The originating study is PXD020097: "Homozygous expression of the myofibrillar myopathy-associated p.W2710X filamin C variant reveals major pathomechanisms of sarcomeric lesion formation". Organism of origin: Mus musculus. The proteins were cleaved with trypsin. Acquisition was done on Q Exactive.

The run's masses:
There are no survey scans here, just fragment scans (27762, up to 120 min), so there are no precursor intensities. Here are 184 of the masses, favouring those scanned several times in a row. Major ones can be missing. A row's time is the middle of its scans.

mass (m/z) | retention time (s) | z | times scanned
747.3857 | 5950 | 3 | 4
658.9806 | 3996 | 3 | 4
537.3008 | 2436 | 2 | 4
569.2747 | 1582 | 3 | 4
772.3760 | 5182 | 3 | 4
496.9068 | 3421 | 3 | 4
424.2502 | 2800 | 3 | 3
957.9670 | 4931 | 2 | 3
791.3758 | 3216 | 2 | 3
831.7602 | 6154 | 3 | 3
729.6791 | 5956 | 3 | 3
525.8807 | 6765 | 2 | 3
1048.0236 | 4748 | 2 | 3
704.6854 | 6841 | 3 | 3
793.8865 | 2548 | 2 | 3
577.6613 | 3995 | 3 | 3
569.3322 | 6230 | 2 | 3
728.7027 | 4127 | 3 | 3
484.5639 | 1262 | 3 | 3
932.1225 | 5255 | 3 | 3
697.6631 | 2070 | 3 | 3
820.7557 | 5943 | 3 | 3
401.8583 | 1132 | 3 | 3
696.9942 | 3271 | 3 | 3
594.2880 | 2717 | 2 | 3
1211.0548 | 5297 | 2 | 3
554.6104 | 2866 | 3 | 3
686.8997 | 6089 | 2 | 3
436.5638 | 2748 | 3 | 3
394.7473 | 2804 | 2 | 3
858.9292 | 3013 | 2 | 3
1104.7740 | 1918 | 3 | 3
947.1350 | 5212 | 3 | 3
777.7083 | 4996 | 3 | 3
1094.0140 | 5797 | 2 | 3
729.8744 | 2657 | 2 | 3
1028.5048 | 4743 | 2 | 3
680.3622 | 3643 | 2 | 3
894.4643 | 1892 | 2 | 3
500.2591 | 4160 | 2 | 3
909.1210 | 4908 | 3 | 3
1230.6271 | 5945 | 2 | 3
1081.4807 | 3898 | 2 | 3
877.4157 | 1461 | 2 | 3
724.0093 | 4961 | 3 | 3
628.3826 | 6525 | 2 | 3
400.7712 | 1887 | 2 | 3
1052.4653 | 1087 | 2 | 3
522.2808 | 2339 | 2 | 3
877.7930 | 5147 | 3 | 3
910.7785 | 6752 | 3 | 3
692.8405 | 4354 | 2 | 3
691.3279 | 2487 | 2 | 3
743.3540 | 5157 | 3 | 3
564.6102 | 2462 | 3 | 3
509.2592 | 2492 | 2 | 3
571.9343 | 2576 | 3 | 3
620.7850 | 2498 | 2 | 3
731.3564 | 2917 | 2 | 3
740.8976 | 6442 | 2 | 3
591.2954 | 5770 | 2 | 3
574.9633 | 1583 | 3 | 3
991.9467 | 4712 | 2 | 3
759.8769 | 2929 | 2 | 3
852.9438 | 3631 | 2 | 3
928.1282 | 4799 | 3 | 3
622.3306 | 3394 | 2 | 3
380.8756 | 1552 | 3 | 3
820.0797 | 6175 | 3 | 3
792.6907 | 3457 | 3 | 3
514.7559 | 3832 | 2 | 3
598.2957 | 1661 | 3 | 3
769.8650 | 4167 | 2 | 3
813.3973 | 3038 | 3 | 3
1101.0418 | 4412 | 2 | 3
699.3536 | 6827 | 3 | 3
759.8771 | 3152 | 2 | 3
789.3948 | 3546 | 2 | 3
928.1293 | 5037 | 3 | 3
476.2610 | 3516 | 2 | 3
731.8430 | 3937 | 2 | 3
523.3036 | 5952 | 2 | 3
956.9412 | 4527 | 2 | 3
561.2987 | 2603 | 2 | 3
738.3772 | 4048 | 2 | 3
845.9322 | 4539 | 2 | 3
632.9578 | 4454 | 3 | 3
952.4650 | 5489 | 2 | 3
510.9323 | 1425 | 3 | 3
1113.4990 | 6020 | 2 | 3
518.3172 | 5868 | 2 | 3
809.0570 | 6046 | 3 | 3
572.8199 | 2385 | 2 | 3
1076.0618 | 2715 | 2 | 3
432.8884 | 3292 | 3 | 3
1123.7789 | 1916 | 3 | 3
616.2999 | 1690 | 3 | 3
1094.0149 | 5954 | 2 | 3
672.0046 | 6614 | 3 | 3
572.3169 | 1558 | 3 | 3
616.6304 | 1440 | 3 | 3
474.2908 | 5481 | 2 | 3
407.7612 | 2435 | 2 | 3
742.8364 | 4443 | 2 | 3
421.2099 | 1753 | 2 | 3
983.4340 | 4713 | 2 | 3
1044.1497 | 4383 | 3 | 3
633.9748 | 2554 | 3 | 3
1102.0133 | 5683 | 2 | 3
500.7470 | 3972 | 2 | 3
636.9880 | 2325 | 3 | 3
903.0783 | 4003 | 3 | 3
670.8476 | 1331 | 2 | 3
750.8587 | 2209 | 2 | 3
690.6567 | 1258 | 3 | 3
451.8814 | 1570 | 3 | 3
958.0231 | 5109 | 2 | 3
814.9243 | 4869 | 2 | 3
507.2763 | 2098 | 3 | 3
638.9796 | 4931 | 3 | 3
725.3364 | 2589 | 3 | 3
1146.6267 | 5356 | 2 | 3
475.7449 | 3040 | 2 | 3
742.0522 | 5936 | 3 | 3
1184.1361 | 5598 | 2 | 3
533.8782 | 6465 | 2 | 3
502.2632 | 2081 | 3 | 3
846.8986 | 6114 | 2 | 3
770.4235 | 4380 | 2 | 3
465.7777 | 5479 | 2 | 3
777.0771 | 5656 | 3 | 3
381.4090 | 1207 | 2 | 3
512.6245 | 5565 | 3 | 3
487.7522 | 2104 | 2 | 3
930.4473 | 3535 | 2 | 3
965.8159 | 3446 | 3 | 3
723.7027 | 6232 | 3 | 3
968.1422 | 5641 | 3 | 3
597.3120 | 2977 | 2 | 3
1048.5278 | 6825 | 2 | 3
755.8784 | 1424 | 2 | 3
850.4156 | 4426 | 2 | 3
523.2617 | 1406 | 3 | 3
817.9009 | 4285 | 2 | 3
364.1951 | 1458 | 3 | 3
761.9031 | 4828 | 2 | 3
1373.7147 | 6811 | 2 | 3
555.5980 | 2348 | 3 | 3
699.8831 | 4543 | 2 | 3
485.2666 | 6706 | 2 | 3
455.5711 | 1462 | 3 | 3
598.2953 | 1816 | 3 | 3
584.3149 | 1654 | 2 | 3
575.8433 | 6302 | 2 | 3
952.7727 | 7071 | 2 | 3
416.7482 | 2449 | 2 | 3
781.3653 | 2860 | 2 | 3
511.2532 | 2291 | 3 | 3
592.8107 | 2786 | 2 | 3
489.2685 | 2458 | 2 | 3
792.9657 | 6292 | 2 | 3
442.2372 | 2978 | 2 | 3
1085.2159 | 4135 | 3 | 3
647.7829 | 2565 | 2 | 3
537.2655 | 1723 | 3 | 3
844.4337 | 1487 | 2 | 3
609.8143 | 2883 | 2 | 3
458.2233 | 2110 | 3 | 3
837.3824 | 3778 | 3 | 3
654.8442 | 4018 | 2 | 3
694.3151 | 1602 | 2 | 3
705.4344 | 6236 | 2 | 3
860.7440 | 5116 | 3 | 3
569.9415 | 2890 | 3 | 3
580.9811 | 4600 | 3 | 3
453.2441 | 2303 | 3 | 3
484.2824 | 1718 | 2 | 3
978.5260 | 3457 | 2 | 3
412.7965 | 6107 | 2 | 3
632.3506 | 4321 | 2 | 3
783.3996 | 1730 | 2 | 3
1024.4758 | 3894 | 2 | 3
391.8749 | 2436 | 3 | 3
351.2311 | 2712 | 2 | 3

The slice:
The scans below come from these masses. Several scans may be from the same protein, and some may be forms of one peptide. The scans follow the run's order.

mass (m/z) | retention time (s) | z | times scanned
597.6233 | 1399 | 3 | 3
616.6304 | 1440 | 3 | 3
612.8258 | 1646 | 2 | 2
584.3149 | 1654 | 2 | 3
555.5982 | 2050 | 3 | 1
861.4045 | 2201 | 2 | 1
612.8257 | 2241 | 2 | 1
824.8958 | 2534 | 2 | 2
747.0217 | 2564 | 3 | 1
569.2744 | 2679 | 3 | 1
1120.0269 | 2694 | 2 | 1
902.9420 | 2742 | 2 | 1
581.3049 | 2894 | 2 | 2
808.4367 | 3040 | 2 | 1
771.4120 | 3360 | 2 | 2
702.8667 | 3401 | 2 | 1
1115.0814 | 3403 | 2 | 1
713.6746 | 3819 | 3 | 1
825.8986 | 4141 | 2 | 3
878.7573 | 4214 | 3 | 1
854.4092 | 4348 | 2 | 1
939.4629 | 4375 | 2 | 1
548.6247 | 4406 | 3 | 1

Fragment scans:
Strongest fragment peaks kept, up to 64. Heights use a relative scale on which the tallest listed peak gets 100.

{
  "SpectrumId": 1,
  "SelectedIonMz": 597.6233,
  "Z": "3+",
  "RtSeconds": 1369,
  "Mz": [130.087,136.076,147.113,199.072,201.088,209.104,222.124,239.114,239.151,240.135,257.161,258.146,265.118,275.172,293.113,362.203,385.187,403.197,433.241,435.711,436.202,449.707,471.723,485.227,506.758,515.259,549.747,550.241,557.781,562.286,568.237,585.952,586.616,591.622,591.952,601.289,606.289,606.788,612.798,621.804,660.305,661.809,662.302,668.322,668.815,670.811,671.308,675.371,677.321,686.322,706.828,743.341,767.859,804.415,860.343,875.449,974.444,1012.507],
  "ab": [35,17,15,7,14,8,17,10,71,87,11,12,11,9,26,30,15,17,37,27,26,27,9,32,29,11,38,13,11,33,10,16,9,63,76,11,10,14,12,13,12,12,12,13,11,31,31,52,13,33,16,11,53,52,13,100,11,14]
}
Fragment assignments: 147.113 [y1] | 275.172 [y2] | 362.203 [y3] | 433.241 [y4] | 562.286 [y5] | 675.371 [y6] | 804.415 [y7] | 875.449 [y8] | 1012.507 [y9] | 506.758 [y9²⁺] | 621.804 [y11²⁺] | 686.322 [y12²⁺] | 767.859 [y13²⁺] | 257.161 [b2] | 130.087 [y1-NH3] | 258.146 [y2-NH3] | 612.798 [y11-H2O²⁺] | 677.321 [y12-H2O²⁺] | 239.151 [b2-H2O] | 240.135 [b2-NH3] | 403.197 [b3-NH3] | 660.305 [b5-H2O] | 449.707 [b7-H2O²⁺] | 485.227 [b8-H2O²⁺] | 549.747 [b9-H2O²⁺] | 550.241 [b9-NH3²⁺] | 606.289 [b10-H2O²⁺] | 606.788 [b10-NH3²⁺] | 670.811 [b11-H2O²⁺] | 671.308 [b11-NH3²⁺] | 706.828 [b12-NH3²⁺] | 591.622 [prec-H2O³⁺] | 591.952 [prec-NH3³⁺] | 201.088 [internal AE] | 209.104 [internal HA] | 239.114 [internal TH] | 265.118 [internal YE-CO] | 293.113 [internal YE] | 136.076 [imm Y]
Peptide: QKYEETHAELEASQK - 99%

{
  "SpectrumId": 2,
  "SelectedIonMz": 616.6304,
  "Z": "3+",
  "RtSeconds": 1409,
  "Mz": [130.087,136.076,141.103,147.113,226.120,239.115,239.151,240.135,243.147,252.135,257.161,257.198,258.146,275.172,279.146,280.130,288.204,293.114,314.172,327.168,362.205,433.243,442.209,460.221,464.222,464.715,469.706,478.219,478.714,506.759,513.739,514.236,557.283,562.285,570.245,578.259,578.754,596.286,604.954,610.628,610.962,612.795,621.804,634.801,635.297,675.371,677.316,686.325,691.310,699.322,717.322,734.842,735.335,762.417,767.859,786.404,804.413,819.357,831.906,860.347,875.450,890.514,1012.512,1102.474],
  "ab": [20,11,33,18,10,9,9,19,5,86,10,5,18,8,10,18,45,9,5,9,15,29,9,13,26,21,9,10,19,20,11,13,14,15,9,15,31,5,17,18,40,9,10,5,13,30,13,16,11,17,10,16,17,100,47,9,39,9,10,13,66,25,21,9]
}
Against scan 1, the neutral mass is about 57.02 Da heavier. Shared peaks include that scan's y6, y7, y8, y9, y9²⁺, y11²⁺, y12²⁺ and y13²⁺.
Fragment assignments: 147.113 [y1] | 275.172 [y2] | 362.205 [y3] | 433.243 [y4] | 562.285 [y5] | 675.371 [y6] | 804.413 [y7] | 875.450 [y8] | 1012.512 [y9] | 506.759 [y9²⁺] | 557.283 [y10²⁺] | 621.804 [y11²⁺] | 686.325 [y12²⁺] | 767.859 [y13²⁺] | 831.906 [y14²⁺] | 735.335 [b5] | 130.087 [y1-NH3] | 257.161 [y2-H2O] | 258.146 [y2-NH3] | 786.404 [y7-H2O] | 612.795 [y11-H2O²⁺] | 677.316 [y12-H2O²⁺] | 460.221 [b3-NH3] | 717.322 [b5-H2O] | 819.357 [b6-NH3] | 478.219 [b7-H2O²⁺] | 478.714 [b7-NH3²⁺] | 513.739 [b8-H2O²⁺] | 578.259 [b9-H2O²⁺] | 578.754 [b9-NH3²⁺] | 634.801 [b10-H2O²⁺] | 635.297 [b10-NH3²⁺] | 699.322 [b11-H2O²⁺] | 734.842 [b12-H2O²⁺] | 610.628 [prec-H2O³⁺] | 610.962 [prec-NH3³⁺] | 239.115 [internal TH] | 293.114 [internal YE] | 314.172 [internal AEL] | 136.076 [imm Y] | 514.236 [b8-H2O²⁺+i]
Peptide: [Carbamidomethyl]-QKYEETHAELEASQK - 70%

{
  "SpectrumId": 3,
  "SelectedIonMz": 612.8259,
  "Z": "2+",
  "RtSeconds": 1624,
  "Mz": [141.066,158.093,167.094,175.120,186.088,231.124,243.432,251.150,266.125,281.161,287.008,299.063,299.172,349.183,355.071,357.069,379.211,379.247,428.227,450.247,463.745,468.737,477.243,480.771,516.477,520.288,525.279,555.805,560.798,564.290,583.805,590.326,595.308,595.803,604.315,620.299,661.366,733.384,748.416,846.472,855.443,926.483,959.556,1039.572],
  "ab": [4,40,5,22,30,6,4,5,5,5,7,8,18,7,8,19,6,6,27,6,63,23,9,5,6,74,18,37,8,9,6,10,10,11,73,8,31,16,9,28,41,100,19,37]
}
Fragment assignments: 175.120 [y1] | 349.183 [y3] | 477.243 [y4] | 590.326 [y5] | 661.366 [y6] | 855.443 [y7] | 428.227 [y7²⁺] | 926.483 [y8] | 463.745 [y8²⁺] | 1039.572 [y9] | 520.288 [y9²⁺] | 555.805 [y10²⁺] | 186.088 [b2] | 299.172 [b3] | 564.290 [b5] | 748.416 [b7] | 281.161 [b3-H2O] | 158.093 [a2] | 604.315 [prec-NH3²⁺] | 266.125 [internal AH[Carbamidomethyl]] | 379.211 [internal LAH[Carbamidomethyl]] | 450.247 [internal ALAH[Carbamidomethyl]]
Peptide: NALAH[Carbamidomethyl]ALQSSR - 90%

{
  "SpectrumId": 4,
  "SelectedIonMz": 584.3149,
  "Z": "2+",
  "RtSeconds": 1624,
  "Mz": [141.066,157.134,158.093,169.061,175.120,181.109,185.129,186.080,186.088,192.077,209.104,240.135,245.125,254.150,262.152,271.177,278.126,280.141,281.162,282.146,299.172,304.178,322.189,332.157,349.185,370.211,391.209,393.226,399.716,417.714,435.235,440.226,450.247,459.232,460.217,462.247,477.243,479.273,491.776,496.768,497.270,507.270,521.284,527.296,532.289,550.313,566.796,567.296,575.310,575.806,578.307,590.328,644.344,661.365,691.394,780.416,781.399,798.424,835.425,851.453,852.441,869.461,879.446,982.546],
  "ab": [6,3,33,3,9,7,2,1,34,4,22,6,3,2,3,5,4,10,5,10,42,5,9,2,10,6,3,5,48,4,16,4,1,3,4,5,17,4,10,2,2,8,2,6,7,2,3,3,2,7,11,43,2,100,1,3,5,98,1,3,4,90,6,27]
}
Compared with scan 3, the neutral mass is about 57.02 Da lighter. Shared peaks include that scan's b2, b3, y1, y3, y4, y5 and y6. Shifted by that mass, divided by the ion's charge: scan 3's b5 to 507.270, b7 to 691.394, y7 to 798.424, y7²⁺ to 399.716, y8 to 869.461.
Fragment assignments: 175.120 [y1] | 262.152 [y2] | 349.185 [y3] | 477.243 [y4] | 590.328 [y5] | 661.365 [y6] | 798.424 [y7] | 399.716 [y7²⁺] | 869.461 [y8] | 435.235 [y8²⁺] | 982.546 [y9] | 491.776 [y9²⁺] | 527.296 [y10²⁺] | 186.088 [b2] | 299.172 [b3] | 370.211 [b4] | 507.270 [b5] | 578.307 [b6] | 691.394 [b7] | 245.125 [y2-NH3] | 332.157 [y3-NH3] | 459.232 [y4-H2O] | 460.217 [y4-NH3] | 644.344 [y6-NH3] | 780.416 [y7-H2O] | 781.399 [y7-NH3] | 851.453 [y8-H2O] | 852.441 [y8-NH3] | 169.061 [b2-NH3] | 281.162 [b3-H2O] | 282.146 [b3-NH3] | 158.093 [a2] | 271.177 [a3] | 479.273 [a5] | 550.313 [a6] | 575.310 [prec-H2O²⁺] | 575.806 [prec-NH3²⁺] | 157.134 [internal AL-CO] | 181.109 [internal AH-CO] | 185.129 [internal AL] | 209.104 [internal AH] | 280.141 [internal AHA] | 322.189 [internal LAH] | 393.226 [internal ALAH] | 450.247 [internal HALQ]
Peptide: NALAHALQSSR - 99%

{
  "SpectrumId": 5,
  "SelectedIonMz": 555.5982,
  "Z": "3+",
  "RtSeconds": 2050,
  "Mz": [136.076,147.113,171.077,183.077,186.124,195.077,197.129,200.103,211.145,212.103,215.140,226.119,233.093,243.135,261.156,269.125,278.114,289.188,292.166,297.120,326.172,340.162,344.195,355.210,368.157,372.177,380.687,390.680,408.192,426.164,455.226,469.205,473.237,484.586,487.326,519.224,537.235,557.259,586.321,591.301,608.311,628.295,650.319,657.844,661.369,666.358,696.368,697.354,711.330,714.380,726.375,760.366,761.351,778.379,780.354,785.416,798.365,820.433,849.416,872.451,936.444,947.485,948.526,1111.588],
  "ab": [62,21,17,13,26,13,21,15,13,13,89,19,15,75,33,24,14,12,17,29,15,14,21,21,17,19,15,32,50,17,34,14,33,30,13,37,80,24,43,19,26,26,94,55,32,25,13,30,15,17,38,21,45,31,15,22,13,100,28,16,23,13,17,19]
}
Fragment assignments: 147.113 [y1] | 261.156 [y2] | 408.192 [y3] | 537.235 [y4] | 650.319 [y5] | 778.379 [y6] | 849.416 [y7] | 936.444 [y8] | 243.135 [b2] | 372.177 [b3] | 557.259 [b6] | 628.295 [b7] | 344.195 [y3-CH4SO] | 473.237 [y4-CH4SO] | 519.224 [y4-H2O] | 586.321 [y5-CH4SO] | 714.380 [y6-CH4SO] | 760.366 [y6-H2O] | 761.351 [y6-NH3] | 380.687 [y6-H2O²⁺] | 785.416 [y7-CH4SO] | 872.451 [y8-CH4SO] | 711.330 [b8-H2O] | 798.365 [b9-H2O] | 215.140 [a2] | 200.103 [internal AQ]
Peptide: LEEAGGATSAQIEM[Oxidation]NK - 99%

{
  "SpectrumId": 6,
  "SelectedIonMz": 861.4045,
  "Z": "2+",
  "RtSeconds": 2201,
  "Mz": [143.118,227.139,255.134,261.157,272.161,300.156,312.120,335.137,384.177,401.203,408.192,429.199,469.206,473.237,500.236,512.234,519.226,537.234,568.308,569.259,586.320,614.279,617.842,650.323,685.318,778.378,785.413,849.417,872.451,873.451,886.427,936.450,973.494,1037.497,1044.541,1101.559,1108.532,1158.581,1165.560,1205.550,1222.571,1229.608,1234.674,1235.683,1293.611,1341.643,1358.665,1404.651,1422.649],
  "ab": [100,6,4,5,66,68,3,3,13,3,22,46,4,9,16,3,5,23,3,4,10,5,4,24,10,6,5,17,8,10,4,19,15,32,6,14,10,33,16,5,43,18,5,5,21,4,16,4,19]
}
Compared with scan 5, the neutral mass is about 57.02 Da heavier. Shared peaks include scan 5's y2, y3, y4, y5, y6, y7 and y8. Moved by the same mass: scan 5's b2 to 300.156, b3 to 429.199, b6 to 614.279, b7 to 685.318.
Fragment assignments: 261.157 [y2] | 408.192 [y3] | 537.234 [y4] | 650.323 [y5] | 778.378 [y6] | 849.417 [y7] | 936.450 [y8] | 1037.497 [y9] | 1108.532 [y10] | 1165.560 [y11] | 1222.571 [y12] | 1293.611 [y13] | 1422.649 [y14] | 300.156 [b2] | 429.199 [b3] | 500.236 [b4] | 614.279 [b6] | 685.318 [b7] | 473.237 [y4-CH4SO] | 519.226 [y4-H2O] | 586.320 [y5-CH4SO] | 785.413 [y7-CH4SO] | 872.451 [y8-CH4SO] | 973.494 [y9-CH4SO] | 1044.541 [y10-CH4SO] | 1101.559 [y11-CH4SO] | 1158.581 [y12-CH4SO] | 1205.550 [y12-NH3] | 1229.608 [y13-CH4SO] | 1358.665 [y14-CH4SO] | 1404.651 [y14-H2O] | 143.118 [a1] | 272.161 [a2] | 401.203 [a3]
Peptide: [Carbamidomethyl]-LEEAGGATSAQIEM[Oxidation]NK - 65%; or LE[Carbamidomethyl]EAGGATSAQIEM[Oxidation]NK - 5%
The doubt is over which residue is modified.

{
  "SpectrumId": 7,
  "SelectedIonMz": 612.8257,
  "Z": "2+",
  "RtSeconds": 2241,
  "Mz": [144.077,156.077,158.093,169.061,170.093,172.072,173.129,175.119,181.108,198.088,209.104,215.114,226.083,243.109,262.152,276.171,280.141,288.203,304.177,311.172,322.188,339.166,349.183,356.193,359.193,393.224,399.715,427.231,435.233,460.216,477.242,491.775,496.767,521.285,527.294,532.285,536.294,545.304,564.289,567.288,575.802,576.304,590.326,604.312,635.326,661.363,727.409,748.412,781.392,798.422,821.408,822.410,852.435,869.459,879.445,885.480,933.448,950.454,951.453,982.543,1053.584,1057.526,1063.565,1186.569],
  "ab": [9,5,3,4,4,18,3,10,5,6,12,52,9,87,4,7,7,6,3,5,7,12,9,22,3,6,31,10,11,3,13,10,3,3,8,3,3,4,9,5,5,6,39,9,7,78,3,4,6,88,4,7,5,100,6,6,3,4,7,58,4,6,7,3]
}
The same precursor as scan 3, but 10 min later. A modification may sit on another residue here, which would move the fragments between the two sites. Recurring here: scan 3's b5, b7, y1, y3, y4, y5 and y6.
Fragment assignments: 175.119 [y1] | 262.152 [y2] | 349.183 [y3] | 477.242 [y4] | 590.326 [y5] | 661.363 [y6] | 798.422 [y7] | 399.715 [y7²⁺] | 869.459 [y8] | 435.233 [y8²⁺] | 982.543 [y9] | 491.775 [y9²⁺] | 1053.584 [y10] | 527.294 [y10²⁺] | 172.072 [b1] | 243.109 [b2] | 356.193 [b3] | 427.231 [b4] | 564.289 [b5] | 635.326 [b6] | 748.412 [b7] | 158.093 [y1-NH3] | 460.216 [y4-NH3] | 781.392 [y7-NH3] | 852.435 [y8-NH3] | 226.083 [b2-NH3] | 339.166 [b3-NH3] | 144.077 [a1] | 215.114 [a2] | 536.294 [a5] | 604.312 [prec-NH3²⁺] | 181.108 [internal AH-CO] | 209.104 [internal AH] | 280.141 [internal AHA] | 322.188 [internal LAH] | 393.224 [internal ALAH]
Peptide: [Carbamidomethyl]-NALAHALQSSR - 85%

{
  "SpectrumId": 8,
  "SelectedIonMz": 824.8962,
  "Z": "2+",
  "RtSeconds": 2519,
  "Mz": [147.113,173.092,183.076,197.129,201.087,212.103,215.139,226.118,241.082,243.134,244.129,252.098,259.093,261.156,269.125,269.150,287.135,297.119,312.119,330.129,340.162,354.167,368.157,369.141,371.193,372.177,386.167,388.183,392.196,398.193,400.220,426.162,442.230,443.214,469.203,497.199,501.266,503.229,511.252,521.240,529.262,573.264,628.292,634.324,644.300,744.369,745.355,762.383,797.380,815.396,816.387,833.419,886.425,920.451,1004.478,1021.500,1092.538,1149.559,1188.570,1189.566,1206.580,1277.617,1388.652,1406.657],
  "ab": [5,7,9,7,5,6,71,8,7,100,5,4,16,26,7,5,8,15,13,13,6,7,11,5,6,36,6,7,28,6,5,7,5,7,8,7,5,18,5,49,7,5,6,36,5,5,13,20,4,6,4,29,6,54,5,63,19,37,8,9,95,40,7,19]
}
Against scan 5, the neutral mass is about 15.99 Da lighter. Shared peaks include scan 5's b2, b3, b7, y1 and y2. Shifted by that mass: that scan's y3 to 392.196, y4 to 521.240, y5 to 634.324, y6 to 762.383, y7 to 833.419.
Fragment assignments: 147.113 [y1] | 261.156 [y2] | 392.196 [y3] | 521.240 [y4] | 634.324 [y5] | 762.383 [y6] | 833.419 [y7] | 920.451 [y8] | 1021.500 [y9] | 511.252 [y9²⁺] | 1092.538 [y10] | 1149.559 [y11] | 1206.580 [y12] | 1277.617 [y13] | 1406.657 [y14] | 243.134 [b2] | 372.177 [b3] | 443.214 [b4] | 628.292 [b7] | 244.129 [y2-NH3] | 503.229 [y4-H2O] | 744.369 [y6-H2O] | 745.355 [y6-NH3] | 1004.478 [y9-NH3] | 1188.570 [y12-H2O] | 354.167 [b3-H2O] | 215.139 [a2] | 173.092 [internal AT] | 183.076 [internal EA-H2O] | 201.087 [internal EA] | 241.082 [internal EE-H2O] | 259.093 [internal EE] | 269.125 [internal SAQ-H2O] | 287.135 [internal SAQ] | 312.119 [internal EEA-H2O] | 330.129 [internal EEA] | 371.193 [internal QIE] | 388.183 [internal TSAQ] | 400.220 [internal SAQI] | 442.230 [internal AQIE] | 1189.566 [y12-H2O+i]
Peptide: LEEAGGATSAQIEMNK - 99%

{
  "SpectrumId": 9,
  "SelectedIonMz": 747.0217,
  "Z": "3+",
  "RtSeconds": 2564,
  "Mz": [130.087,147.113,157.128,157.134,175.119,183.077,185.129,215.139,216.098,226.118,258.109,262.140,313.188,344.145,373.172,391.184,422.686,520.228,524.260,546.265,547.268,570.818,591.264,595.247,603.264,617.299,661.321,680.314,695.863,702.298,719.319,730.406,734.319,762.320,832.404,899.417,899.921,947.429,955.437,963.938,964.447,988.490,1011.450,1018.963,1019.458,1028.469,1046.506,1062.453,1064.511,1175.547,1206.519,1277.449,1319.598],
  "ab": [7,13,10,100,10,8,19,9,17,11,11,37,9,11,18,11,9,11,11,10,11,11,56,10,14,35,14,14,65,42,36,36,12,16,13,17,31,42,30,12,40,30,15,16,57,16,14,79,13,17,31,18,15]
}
Fragment assignments: 147.113 [y1] | 262.140 [y2] | 391.184 [y3] | 520.228 [y4] | 591.264 [y5] | 719.319 [y6] | 832.404 [y7] | 947.429 [y8] | 1062.453 [y9] | 1175.547 [y10] | 899.417 [y15²⁺] | 963.938 [y16²⁺] | 185.129 [b2] | 313.188 [b3] | 1064.511 [b9] | 130.087 [y1-NH3] | 373.172 [y3-H2O] | 702.298 [y6-NH3] | 955.437 [y16-NH3²⁺] | 1018.963 [y17-H2O²⁺] | 1019.458 [y17-NH3²⁺] | 1046.506 [b9-H2O] | 157.134 [a2] | 215.139 [internal TL] | 258.109 [internal QE] | 344.145 [internal LDD] | 899.921 [y15²⁺+i]
Peptide: ALQEAH[Carbamidomethyl]QQTLDDLQAEEDK - 70%

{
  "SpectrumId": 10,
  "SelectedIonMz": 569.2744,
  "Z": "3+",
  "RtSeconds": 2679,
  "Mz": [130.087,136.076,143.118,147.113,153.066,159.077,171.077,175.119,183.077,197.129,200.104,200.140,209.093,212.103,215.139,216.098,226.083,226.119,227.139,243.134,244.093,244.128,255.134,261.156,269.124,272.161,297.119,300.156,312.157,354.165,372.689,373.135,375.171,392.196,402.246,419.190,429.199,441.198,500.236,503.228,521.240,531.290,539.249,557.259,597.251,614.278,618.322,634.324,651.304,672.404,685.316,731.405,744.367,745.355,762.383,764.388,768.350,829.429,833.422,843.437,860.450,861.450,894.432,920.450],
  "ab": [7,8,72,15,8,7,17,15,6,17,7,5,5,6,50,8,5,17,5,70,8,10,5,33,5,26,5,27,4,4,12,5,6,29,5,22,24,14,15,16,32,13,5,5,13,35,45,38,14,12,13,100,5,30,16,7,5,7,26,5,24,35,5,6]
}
Relative to scan 8, this peptide measures about 57.02 Da heavier. Shared peaks include scan 8's y1, y2, y3, y4, y5, y6, y7 and y8. Moved by the same mass: scan 8's b2 to 300.156, b3 to 429.199, b4 to 500.236, b7 to 685.316.
Fragment assignments: 147.113 [y1] | 261.156 [y2] | 392.196 [y3] | 521.240 [y4] | 634.324 [y5] | 762.383 [y6] | 833.422 [y7] | 920.450 [y8] | 768.350 [y15²⁺] | 300.156 [b2] | 429.199 [b3] | 500.236 [b4] | 557.259 [b5] | 614.278 [b6] | 685.316 [b7] | 130.087 [y1-NH3] | 244.128 [y2-NH3] | 375.171 [y3-NH3] | 503.228 [y4-H2O] | 744.367 [y6-H2O] | 745.355 [y6-NH3] | 372.689 [y6-H2O²⁺] | 539.249 [b5-H2O] | 143.118 [a1] | 272.161 [a2] | 159.077 [internal SA] | 200.104 [internal AQ] | 215.139 [internal IE-CO] | 243.134 [internal IE]
Peptide: [Carbamidomethyl]-LEEAGGATSAQIEMNK - 60%; or LEE[Carbamidomethyl]AGGATSAQIEMNK - 10%
The doubt is over which residue is modified.

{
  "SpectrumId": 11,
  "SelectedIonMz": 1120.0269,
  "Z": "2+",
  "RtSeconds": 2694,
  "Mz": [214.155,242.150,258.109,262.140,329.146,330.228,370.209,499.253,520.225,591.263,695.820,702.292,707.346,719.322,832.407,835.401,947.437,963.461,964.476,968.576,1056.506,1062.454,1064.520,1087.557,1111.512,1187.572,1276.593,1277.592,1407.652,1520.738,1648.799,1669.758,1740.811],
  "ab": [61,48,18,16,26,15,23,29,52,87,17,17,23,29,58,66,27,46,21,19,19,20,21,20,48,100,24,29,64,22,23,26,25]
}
Fragment assignments: 262.140 [y2] | 520.225 [y4] | 591.263 [y5] | 719.322 [y6] | 832.407 [y7] | 947.437 [y8] | 1062.454 [y9] | 1276.593 [y11] | 1669.758 [y14] | 1740.811 [y15] | 242.150 [b2] | 370.209 [b3] | 499.253 [b4] | 707.346 [b6] | 835.401 [b7] | 963.461 [b8] | 1064.520 [b9] | 1407.652 [b12] | 1520.738 [b13] | 1648.799 [b14] | 702.292 [y6-NH3] | 695.820 [b12-NH3²⁺] | 214.155 [a2] | 1111.512 [prec-NH3²⁺] | 258.109 [internal QE] | 329.146 [internal QEA] | 1277.592 [y11+i]
Peptide: [Carbamidomethyl]-ALQEAHQQTLDDLQAEEDK - 50%

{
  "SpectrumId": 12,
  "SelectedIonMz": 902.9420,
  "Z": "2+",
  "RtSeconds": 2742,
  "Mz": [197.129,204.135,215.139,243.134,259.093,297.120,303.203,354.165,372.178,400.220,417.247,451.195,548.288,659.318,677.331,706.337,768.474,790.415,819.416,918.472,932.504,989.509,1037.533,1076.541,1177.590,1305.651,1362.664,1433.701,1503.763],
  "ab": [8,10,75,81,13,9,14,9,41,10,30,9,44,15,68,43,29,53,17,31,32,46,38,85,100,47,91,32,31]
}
Against scan 8, the neutral mass is about 156.09 Da heavier. The peaks in common include that scan's b2 and b3. Shifted by that mass: that scan's y1 to 303.203 (y2 here), y2 to 417.247 (y3 here), y3 to 548.288 (y4 here), y4 to 677.331 (y5 here), y5 to 790.415 (y6 here).
Fragment assignments: 303.203 [y2] | 417.247 [y3] | 548.288 [y4] | 677.331 [y5] | 790.415 [y6] | 918.472 [y7] | 989.509 [y8] | 1076.541 [y9] | 1177.590 [y10] | 1305.651 [y12] | 1362.664 [y13] | 1433.701 [y14] | 243.134 [b2] | 372.178 [b3] | 400.220 [y3-NH3] | 659.318 [y5-H2O] | 354.165 [b3-H2O] | 215.139 [a2] | 259.093 [internal EE]
Peptide: LEEAGGATSAQIEMNK[Formyl]K - 90%

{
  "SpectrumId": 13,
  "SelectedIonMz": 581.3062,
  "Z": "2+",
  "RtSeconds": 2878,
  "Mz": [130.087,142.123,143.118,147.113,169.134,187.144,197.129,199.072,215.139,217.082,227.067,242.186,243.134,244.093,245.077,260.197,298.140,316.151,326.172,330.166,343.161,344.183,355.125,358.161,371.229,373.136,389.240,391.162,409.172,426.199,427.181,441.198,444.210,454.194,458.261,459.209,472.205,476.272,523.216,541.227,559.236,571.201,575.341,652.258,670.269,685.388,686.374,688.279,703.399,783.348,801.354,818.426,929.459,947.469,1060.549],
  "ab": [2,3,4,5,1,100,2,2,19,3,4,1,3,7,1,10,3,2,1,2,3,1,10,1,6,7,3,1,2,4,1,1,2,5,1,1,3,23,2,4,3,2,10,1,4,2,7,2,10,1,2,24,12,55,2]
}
Fragment assignments: 147.113 [y1] | 260.197 [y2] | 389.240 [y3] | 476.272 [y4] | 575.341 [y5] | 703.399 [y6] | 818.426 [y7] | 947.469 [y8] | 1060.549 [y9] | 215.139 [b2] | 344.183 [b3] | 459.209 [b4] | 130.087 [y1-NH3] | 242.186 [y2-H2O] | 371.229 [y3-H2O] | 458.261 [y4-H2O] | 685.388 [y6-H2O] | 686.374 [y6-NH3] | 929.459 [y8-H2O] | 197.129 [b2-H2O] | 326.172 [b3-H2O] | 441.198 [b4-H2O] | 187.144 [a2] | 199.072 [internal SE-H2O] | 217.082 [internal SE] | 227.067 [internal ED-H2O] | 243.134 [internal LE] | 244.093 [internal DQ] | 245.077 [internal ED] | 298.140 [internal VSE-H2O] | 316.151 [internal VSE] | 330.166 [internal SEL] | 343.161 [internal DQV] | 355.125 [internal EDQ-H2O] | 358.161 [internal LED] | 373.136 [internal EDQ] | 444.210 [internal QVSE] | 472.205 [internal EDQV]
Peptide: TLEDQVSELK - 99%

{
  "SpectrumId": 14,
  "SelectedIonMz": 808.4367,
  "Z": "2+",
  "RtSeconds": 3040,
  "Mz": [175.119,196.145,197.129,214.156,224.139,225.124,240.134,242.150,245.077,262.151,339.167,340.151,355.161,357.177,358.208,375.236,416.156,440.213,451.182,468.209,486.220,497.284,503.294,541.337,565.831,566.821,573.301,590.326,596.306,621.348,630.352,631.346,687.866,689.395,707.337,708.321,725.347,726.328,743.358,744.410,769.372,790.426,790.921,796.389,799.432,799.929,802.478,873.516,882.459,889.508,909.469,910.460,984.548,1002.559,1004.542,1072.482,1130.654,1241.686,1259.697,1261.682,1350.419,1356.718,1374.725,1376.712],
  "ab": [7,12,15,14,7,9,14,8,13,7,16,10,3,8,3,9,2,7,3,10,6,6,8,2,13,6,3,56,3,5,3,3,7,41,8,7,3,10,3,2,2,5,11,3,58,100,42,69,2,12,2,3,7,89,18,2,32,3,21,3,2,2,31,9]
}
Fragment assignments: 175.119 [y1] | 262.151 [y2] | 375.236 [y3] | 503.294 [y4] | 590.326 [y5] | 689.395 [y6] | 802.478 [y7] | 873.516 [y8] | 1002.559 [y9] | 1130.654 [y10] | 565.831 [y10²⁺] | 1259.697 [y11] | 630.352 [y11²⁺] | 1374.725 [y12] | 687.866 [y12²⁺] | 744.410 [y13²⁺] | 242.150 [b2] | 357.177 [b3] | 486.220 [b4] | 743.358 [b6] | 358.208 [y3-NH3] | 573.301 [y5-NH3] | 984.548 [y9-H2O] | 1241.686 [y11-H2O] | 621.348 [y11-H2O²⁺] | 1356.718 [y12-H2O] | 224.139 [b2-H2O] | 225.124 [b2-NH3] | 339.167 [b3-H2O] | 340.151 [b3-NH3] | 468.209 [b4-H2O] | 596.306 [b5-H2O] | 725.347 [b6-H2O] | 726.328 [b6-NH3] | 796.389 [b7-H2O] | 909.469 [b8-H2O] | 910.460 [b8-NH3] | 214.156 [a2] | 799.432 [prec-H2O²⁺] | 799.929 [prec-NH3²⁺] | 245.077 [internal DE]
Peptide: QLDEKEALVSQLSR - 99%

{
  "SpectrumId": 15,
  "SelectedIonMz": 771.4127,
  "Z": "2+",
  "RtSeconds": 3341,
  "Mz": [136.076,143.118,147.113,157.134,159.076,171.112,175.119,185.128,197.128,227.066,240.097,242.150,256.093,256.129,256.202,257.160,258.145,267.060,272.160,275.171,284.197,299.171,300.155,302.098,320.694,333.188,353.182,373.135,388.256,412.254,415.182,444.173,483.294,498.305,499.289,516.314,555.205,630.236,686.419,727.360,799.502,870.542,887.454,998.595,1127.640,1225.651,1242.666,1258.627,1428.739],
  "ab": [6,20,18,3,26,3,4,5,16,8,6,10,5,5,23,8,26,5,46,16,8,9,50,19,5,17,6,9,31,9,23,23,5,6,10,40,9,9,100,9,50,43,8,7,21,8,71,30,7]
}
Fragment assignments: 147.113 [y1] | 275.171 [y2] | 388.256 [y3] | 516.314 [y4] | 686.419 [y6] | 799.502 [y7] | 870.542 [y8] | 998.595 [y9] | 1127.640 [y10] | 1242.666 [y11] | 1428.739 [y12] | 300.155 [b2] | 415.182 [b3] | 257.160 [y2-H2O] | 258.145 [y2-NH3] | 498.305 [y4-H2O] | 499.289 [y4-NH3] | 1225.651 [y11-NH3] | 272.160 [a2] | 143.118 [internal IG-CO] | 157.134 [internal AI-CO] | 171.112 [internal IG] | 185.128 [internal AI] | 242.150 [internal IQ] | 284.197 [internal IGI] | 299.171 [internal GIQ] | 302.098 [internal E[Carbamidomethyl]D] | 373.135 [internal DEQ] | 412.254 [internal IGIQ] | 444.173 [internal DEQA] | 483.294 [internal IQLQ]
Peptide: IE[Carbamidomethyl]DEQAIGIQLQK - 60%; or [Carbamidomethyl]-IEDEQAIGIQLQK - 30%
The doubt is over which residue is modified.

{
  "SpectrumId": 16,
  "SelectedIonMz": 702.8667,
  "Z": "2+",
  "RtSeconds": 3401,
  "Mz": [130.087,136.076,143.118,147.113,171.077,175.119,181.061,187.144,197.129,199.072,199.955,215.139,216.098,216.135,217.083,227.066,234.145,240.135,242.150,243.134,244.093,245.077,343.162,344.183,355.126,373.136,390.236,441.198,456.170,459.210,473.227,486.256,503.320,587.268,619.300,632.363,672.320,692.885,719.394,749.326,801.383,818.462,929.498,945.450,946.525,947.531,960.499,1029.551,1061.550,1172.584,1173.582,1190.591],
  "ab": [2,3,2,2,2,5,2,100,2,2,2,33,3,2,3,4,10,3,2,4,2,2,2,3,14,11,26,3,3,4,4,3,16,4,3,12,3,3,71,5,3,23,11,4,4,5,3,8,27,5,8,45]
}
Compared with scan 13, this peptide measures about 243.12 Da heavier. Recurring here: that scan's b2, b3, b4 and y1. Moved by the same mass: that scan's y2 to 503.320 (y4 here), y3 to 632.363 (y5 here), y4 to 719.394 (y6 here), y5 to 818.462 (y7 here), y6 to 946.525 (y8 here).
Fragment assignments: 147.113 [y1] | 234.145 [y2] | 390.236 [y3] | 503.320 [y4] | 632.363 [y5] | 719.394 [y6] | 818.462 [y7] | 946.525 [y8] | 1061.550 [y9] | 1190.591 [y10] | 215.139 [b2] | 344.183 [b3] | 459.210 [b4] | 587.268 [b5] | 130.087 [y1-NH3] | 216.135 [y2-H2O] | 929.498 [y8-NH3] | 1172.584 [y10-H2O] | 197.129 [b2-H2O] | 441.198 [b4-H2O] | 187.144 [a2] | 199.072 [internal SE-H2O] | 216.098 [internal DQ-CO] | 217.083 [internal SE] | 227.066 [internal ED-H2O] | 243.134 [internal LE] | 244.093 [internal DQ] | 245.077 [internal ED] | 343.162 [internal DQV] | 355.126 [internal EDQ-H2O] | 373.136 [internal EDQ] | 486.256 [internal SELK[Formyl]]
Peptide: TLEDQVSELK[Formyl]SK - 90%

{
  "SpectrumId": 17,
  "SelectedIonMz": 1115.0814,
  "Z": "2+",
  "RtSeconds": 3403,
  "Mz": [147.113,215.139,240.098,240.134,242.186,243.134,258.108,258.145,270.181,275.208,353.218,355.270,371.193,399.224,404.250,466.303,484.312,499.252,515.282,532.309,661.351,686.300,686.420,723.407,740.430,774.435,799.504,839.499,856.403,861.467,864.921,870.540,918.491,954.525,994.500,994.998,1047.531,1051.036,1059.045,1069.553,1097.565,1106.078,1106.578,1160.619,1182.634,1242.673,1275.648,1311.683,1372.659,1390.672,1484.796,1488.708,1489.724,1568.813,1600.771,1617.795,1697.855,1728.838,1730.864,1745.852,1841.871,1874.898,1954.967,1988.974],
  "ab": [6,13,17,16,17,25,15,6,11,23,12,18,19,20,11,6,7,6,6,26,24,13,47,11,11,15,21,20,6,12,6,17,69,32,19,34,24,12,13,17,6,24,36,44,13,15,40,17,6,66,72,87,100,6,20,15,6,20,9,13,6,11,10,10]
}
Fragment assignments: 147.113 [y1] | 275.208 [y2] | 404.250 [y3] | 532.309 [y4] | 661.351 [y5] | 774.435 [y6] | 861.467 [y7] | 918.491 [y8] | 1047.531 [y9] | 1160.619 [y10] | 1275.648 [y11] | 1390.672 [y12] | 1617.795 [y14] | 1745.852 [y15] | 1874.898 [y16] | 994.500 [y17²⁺] | 242.186 [b2] | 355.270 [b3] | 484.312 [b4] | 740.430 [b6] | 839.499 [b7] | 954.525 [b8] | 1069.553 [b9] | 1182.634 [b10] | 1311.683 [b11] | 1568.813 [b14] | 1697.855 [b15] | 1954.967 [b17] | 515.282 [y4-NH3] | 1372.659 [y12-H2O] | 1600.771 [y14-NH3] | 1728.838 [y15-NH3] | 864.921 [y15-NH3²⁺] | 466.303 [b4-H2O] | 723.407 [b6-NH3] | 1106.078 [prec-H2O²⁺] | 1106.578 [prec-NH3²⁺] | 215.139 [internal LE-CO] | 240.098 [internal EQ-H2O] | 240.134 [internal EK-H2O] | 243.134 [internal LE] | 258.108 [internal EQ] | 258.145 [internal EK] | 371.193 [internal LEQ] | 499.252 [internal LEQQ] | 994.998 [y17²⁺+i]
Peptide: IKLEQQVDDLEGSLEQEKK - 98%

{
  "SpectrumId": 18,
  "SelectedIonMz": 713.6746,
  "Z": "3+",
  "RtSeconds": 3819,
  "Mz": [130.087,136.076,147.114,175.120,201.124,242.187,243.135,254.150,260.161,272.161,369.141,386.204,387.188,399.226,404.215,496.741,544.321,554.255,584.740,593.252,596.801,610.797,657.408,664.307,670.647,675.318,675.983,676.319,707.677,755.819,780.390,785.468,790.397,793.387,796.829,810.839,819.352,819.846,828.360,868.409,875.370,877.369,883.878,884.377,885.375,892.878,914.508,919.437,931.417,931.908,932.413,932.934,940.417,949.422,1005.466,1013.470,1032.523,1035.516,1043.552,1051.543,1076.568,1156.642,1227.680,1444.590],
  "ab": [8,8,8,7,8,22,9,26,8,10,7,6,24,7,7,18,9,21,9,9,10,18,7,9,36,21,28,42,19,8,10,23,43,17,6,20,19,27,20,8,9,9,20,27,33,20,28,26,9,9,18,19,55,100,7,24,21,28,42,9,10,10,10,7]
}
Relative to scan 17, this peptide measures about 90.15 Da lighter. Recurring here: that scan's b2 and y1. Moved by the same mass, divided by the ion's charge: that scan's y17²⁺ to 949.422 (y16²⁺ here).
Fragment assignments: 147.114 [y1] | 404.215 [y3] | 790.397 [y7] | 919.437 [y8] | 1032.523 [y9] | 593.252 [y10²⁺] | 828.360 [y14²⁺] | 892.878 [y15²⁺] | 949.422 [y16²⁺] | 1013.470 [y17²⁺] | 675.983 [y17³⁺] | 242.187 [b2] | 554.255 [b9²⁺] | 610.797 [b10²⁺] | 675.318 [b11²⁺] | 868.409 [b15²⁺] | 130.087 [y1-NH3] | 386.204 [y3-H2O] | 387.188 [y3-NH3] | 584.740 [y10-NH3²⁺] | 755.819 [y13-NH3²⁺] | 819.352 [y14-H2O²⁺] | 819.846 [y14-NH3²⁺] | 883.878 [y15-H2O²⁺] | 940.417 [y16-H2O²⁺] | 707.677 [prec-H2O³⁺] | 201.124 [internal SL] | 243.135 [internal LE] | 676.319 [y17³⁺+i] | 884.377 [y15-H2O²⁺+i]
Peptide: IKLEQQVDDLEGSLEQEK, carrying a calcium ion in place of two protons (+37.947 Da) at an undetermined site - 90%

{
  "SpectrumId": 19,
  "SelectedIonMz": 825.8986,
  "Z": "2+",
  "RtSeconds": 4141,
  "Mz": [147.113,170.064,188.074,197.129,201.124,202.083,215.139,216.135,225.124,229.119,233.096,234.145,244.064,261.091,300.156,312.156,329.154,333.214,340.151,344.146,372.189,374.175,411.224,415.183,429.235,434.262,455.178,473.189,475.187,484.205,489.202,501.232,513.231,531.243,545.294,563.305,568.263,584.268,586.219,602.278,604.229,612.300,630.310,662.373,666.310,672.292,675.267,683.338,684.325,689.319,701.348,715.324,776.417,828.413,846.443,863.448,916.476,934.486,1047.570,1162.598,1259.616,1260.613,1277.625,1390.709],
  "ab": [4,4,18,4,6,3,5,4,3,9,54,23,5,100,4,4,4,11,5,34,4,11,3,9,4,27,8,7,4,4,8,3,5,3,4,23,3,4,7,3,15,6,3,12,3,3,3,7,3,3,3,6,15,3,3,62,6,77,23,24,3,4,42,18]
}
Fragment assignments: 147.113 [y1] | 234.145 [y2] | 333.214 [y3] | 434.262 [y4] | 563.305 [y5] | 662.373 [y6] | 776.417 [y7] | 863.448 [y8] | 934.486 [y9] | 1047.570 [y10] | 1162.598 [y11] | 1277.625 [y12] | 1390.709 [y13] | 261.091 [b2] | 374.175 [b3] | 489.202 [b4] | 604.229 [b5] | 216.135 [y2-H2O] | 545.294 [y5-H2O] | 916.476 [y9-H2O] | 1259.616 [y12-H2O] | 630.310 [y12-H2O²⁺] | 586.219 [b5-H2O] | 233.096 [a2] | 201.124 [internal TV] | 202.083 [internal SN] | 229.119 [internal ID] | 300.156 [internal DLA] | 344.146 [internal IDD] | 372.189 [internal ASNV] | 415.183 [internal DDLA] | 429.235 [internal VETV] | 473.189 [internal EIDD] | 1260.613 [y12-H2O+i]
Peptide: MEIDDLASNVETVSK - 99%

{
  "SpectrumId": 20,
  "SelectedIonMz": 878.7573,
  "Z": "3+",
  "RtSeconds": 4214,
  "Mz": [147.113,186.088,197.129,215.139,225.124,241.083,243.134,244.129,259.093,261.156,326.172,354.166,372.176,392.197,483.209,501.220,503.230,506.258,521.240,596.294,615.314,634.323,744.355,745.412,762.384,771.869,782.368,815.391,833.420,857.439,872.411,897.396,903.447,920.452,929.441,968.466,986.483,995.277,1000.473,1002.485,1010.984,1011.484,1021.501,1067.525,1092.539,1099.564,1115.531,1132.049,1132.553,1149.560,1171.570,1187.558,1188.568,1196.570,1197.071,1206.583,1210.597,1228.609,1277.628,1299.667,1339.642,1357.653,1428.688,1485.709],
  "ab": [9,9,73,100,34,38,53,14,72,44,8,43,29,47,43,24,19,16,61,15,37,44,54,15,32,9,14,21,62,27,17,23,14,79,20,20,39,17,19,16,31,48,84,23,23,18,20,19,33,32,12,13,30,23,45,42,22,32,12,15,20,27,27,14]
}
Relative to scan 8, the neutral mass is about 985.47 Da heavier. Recurring here: that scan's y6, y7, y8, y9, y10, y11, y12 and y13. Moved by the same mass: scan 8's b2 to 1228.609 (b10 here), b3 to 1357.653 (b11 here), b4 to 1428.688 (b12 here).
Fragment assignments: 147.113 [y1] | 261.156 [y2] | 392.197 [y3] | 521.240 [y4] | 634.323 [y5] | 762.384 [y6] | 833.420 [y7] | 920.452 [y8] | 1021.501 [y9] | 1092.539 [y10] | 1149.560 [y11] | 1206.583 [y12] | 1277.628 [y13] | 1010.984 [y19²⁺] | 1067.525 [y20²⁺] | 1132.049 [y21²⁺] | 1196.570 [y22²⁺] | 243.134 [b2] | 372.176 [b3] | 501.220 [b4] | 986.483 [b8] | 1099.564 [b9] | 1228.609 [b10] | 1357.653 [b11] | 1428.688 [b12] | 1485.709 [b13] | 771.869 [b14²⁺] | 1187.558 [b22²⁺] | 244.129 [y2-NH3] | 503.230 [y4-H2O] | 1188.568 [y12-H2O] | 225.124 [b2-H2O] | 354.166 [b3-H2O] | 483.209 [b4-H2O] | 596.294 [b5-H2O] | 968.466 [b8-H2O] | 1210.597 [b10-H2O] | 1339.642 [b11-H2O] | 215.139 [a2] | 186.088 [internal AGG] | 241.083 [internal EE-H2O] | 259.093 [internal EE] | 1011.484 [y19²⁺+i] | 1132.553 [y21²⁺+i] | 1197.071 [y22²⁺+i]
Peptide: ELEEISERLEEAGGATSAQIEMNK - 99%

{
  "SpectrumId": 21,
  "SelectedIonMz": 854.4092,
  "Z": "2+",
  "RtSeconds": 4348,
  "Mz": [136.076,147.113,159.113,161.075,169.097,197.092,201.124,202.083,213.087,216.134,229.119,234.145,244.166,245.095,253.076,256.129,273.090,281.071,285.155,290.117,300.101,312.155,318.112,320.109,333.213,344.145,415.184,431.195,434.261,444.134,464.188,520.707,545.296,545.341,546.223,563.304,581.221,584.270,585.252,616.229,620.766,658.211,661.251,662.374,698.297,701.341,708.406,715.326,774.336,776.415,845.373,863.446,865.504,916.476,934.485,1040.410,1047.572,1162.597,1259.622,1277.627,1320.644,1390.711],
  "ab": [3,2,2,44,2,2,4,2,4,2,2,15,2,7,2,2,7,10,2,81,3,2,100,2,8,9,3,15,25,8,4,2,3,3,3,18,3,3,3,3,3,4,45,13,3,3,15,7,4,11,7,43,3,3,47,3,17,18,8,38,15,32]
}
Relative to scan 19, the neutral mass is about 57.02 Da heavier. Shared peaks include that scan's y6, y7, y8, y9, y10, y11, y12 and y13. Moved by the same mass: that scan's b2 to 318.112, b3 to 431.195, b4 to 546.223, b5 to 661.251.
Fragment assignments: 147.113 [y1] | 234.145 [y2] | 333.213 [y3] | 434.261 [y4] | 563.304 [y5] | 662.374 [y6] | 776.415 [y7] | 863.446 [y8] | 934.485 [y9] | 1047.572 [y10] | 1162.597 [y11] | 1277.627 [y12] | 1390.711 [y13] | 318.112 [b2] | 431.195 [b3] | 546.223 [b4] | 661.251 [b5] | 774.336 [b6] | 845.373 [b7] | 216.134 [y2-H2O] | 545.296 [y5-H2O] | 916.476 [y9-H2O] | 1259.622 [y12-H2O] | 300.101 [b2-H2O] | 161.075 [a1] | 290.117 [a2] | 201.124 [internal TV] | 202.083 [internal SN] | 229.119 [internal ID] | 344.145 [internal IDD] | 415.184 [internal DDLA]
Peptide: [Carbamidomethyl]-MEIDDLASNVETVSK - 70%

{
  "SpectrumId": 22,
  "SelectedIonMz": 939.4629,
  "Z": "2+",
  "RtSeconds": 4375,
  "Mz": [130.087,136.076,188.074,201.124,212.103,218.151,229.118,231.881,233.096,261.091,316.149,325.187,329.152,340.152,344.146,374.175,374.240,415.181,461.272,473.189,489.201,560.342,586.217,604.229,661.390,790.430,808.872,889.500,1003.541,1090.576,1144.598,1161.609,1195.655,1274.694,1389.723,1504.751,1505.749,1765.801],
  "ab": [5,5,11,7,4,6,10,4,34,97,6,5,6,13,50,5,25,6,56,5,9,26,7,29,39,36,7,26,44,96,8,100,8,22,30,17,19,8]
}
Compared with scan 19, the neutral mass is about 227.13 Da heavier. Recurring here: scan 19's b2, b3, b4 and b5. Shifted by that mass: scan 19's y1 to 374.240 (y3 here), y2 to 461.272 (y4 here), y3 to 560.342 (y5 here), y4 to 661.390 (y6 here), y5 to 790.430 (y7 here).
Fragment assignments: 218.151 [y2] | 374.240 [y3] | 461.272 [y4] | 560.342 [y5] | 661.390 [y6] | 790.430 [y7] | 889.500 [y8] | 1003.541 [y9] | 1090.576 [y10] | 1161.609 [y11] | 1274.694 [y12] | 1389.723 [y13] | 1504.751 [y14] | 261.091 [b2] | 374.175 [b3] | 489.201 [b4] | 604.229 [b5] | 130.087 [y1-NH3] | 201.124 [y2-NH3] | 586.217 [b5-H2O] | 233.096 [a2] | 229.118 [internal ID] | 344.146 [internal IDD] | 415.181 [internal DDLA] | 473.189 [internal EIDD] | 1505.749 [y14+i]
Peptide: MEIDDLASNVETVSK[Formyl]AK - 90%

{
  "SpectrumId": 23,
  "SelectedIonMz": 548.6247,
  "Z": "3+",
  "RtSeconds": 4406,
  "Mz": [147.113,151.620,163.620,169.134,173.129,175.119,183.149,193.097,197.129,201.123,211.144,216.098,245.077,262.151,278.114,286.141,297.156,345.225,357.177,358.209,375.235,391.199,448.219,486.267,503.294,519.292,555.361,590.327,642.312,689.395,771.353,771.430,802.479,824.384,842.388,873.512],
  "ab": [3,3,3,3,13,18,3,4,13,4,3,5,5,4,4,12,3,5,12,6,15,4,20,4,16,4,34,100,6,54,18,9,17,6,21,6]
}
Compared with scan 14, the neutral mass is about 27.99 Da heavier. Shared peaks include that scan's y1, y2, y3, y4, y5, y6, y7 and y8. Shifted by that mass: scan 14's b6 to 771.353.
Fragment assignments: 175.119 [y1] | 262.151 [y2] | 375.235 [y3] | 503.294 [y4] | 590.327 [y5] | 689.395 [y6] | 802.479 [y7] | 873.512 [y8] | 357.177 [b3] | 642.312 [b5] | 771.353 [b6] | 842.388 [b7] | 358.209 [y3-NH3] | 486.267 [y4-NH3] | 824.384 [b7-H2O] | 173.129 [internal LS-CO] | 201.123 [internal LS] | 216.098 [internal SQ] | 245.077 [internal DE] | 286.141 [internal EK[Formyl]]
Peptide: QLDEK[Formyl]EALVSQLSR - 80%; or [Formyl]-QLDEKEALVSQLSR - 10%
The doubt is over which residue is modified.

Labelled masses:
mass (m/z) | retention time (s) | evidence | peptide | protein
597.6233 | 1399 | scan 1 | QKYEETHAELEASQK | Myh2 (or a close relative)
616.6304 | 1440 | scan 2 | [Carbamidomethyl]-QKYEETHAELEASQK (uncertain) | Myh2 (or a close relative), if the peptide is right
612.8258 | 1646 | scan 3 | NALAH[Carbamidomethyl]ALQSSR | Myh2 (or a close relative)
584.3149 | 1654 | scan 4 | NALAHALQSSR | Myh2 (or a close relative)
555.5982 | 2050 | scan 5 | LEEAGGATSAQIEM[Oxidation]NK | Myh2 (or a close relative)
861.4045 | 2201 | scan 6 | [Carbamidomethyl]-LEEAGGATSAQIEM[Oxidation]NK (uncertain) | Myh2 (or a close relative), if the peptide is right
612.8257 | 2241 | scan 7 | [Carbamidomethyl]-NALAHALQSSR | Myh2 (or a close relative)
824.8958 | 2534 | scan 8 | LEEAGGATSAQIEMNK | Myh2 (or a close relative)
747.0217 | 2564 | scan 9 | ALQEAH[Carbamidomethyl]QQTLDDLQAEEDK (uncertain) | Myh2 (or a close relative), if the peptide is right
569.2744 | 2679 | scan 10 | [Carbamidomethyl]-LEEAGGATSAQIEMNK (uncertain) | Myh2 (or a close relative), if the peptide is right
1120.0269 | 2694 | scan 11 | [Carbamidomethyl]-ALQEAHQQTLDDLQAEEDK (only a guess) | Myh2 (or a close relative), if the peptide is right
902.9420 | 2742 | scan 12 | LEEAGGATSAQIEMNK[Formyl]K | Myh2 (or a close relative)
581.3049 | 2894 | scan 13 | TLEDQVSELK | Myh2 (or a close relative)
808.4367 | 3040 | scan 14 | QLDEKEALVSQLSR | Myh2
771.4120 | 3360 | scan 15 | IE[Carbamidomethyl]DEQAIGIQLQK (site uncertain) | Myh2
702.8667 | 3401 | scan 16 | TLEDQVSELK[Formyl]SK | Myh2 (or a close relative)
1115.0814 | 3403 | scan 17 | IKLEQQVDDLEGSLEQEKK | Myh2 (or a close relative)
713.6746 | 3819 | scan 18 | IKLEQQVDDLEGSLEQEK plus a calcium ion in place of two protons (+37.947 Da), site not determined | Myh2 (or a close relative)
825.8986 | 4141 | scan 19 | MEIDDLASNVETVSK | Myh2
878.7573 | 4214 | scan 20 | ELEEISERLEEAGGATSAQIEMNK | Myh2 (or a close relative)
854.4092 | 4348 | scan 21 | [Carbamidomethyl]-MEIDDLASNVETVSK (uncertain) | Myh2, if the peptide is right
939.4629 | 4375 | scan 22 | MEIDDLASNVETVSK[Formyl]AK | Myh2
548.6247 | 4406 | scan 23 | QLDEK[Formyl]EALVSQLSR (site uncertain) | Myh2

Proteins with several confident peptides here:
- Scans 1, 3, 4, 5, 7, 8, 12, 13, 14, 15, 16, 17, 18, 19, 20, 22 and 23: 13 peptides of Myosin-2 (Myh2, G3UW82). These scans cover residues 1032-1050, 1101-1113, 1149-1173, 1233-1249, 1258-1269, 1297-1310, 1334-1344 and 1465-1479 of its 1942 residues. 9 of the peptides could also come from a close relative. Scans 2, 6, 9, 10, 11 and 21 may belong here too.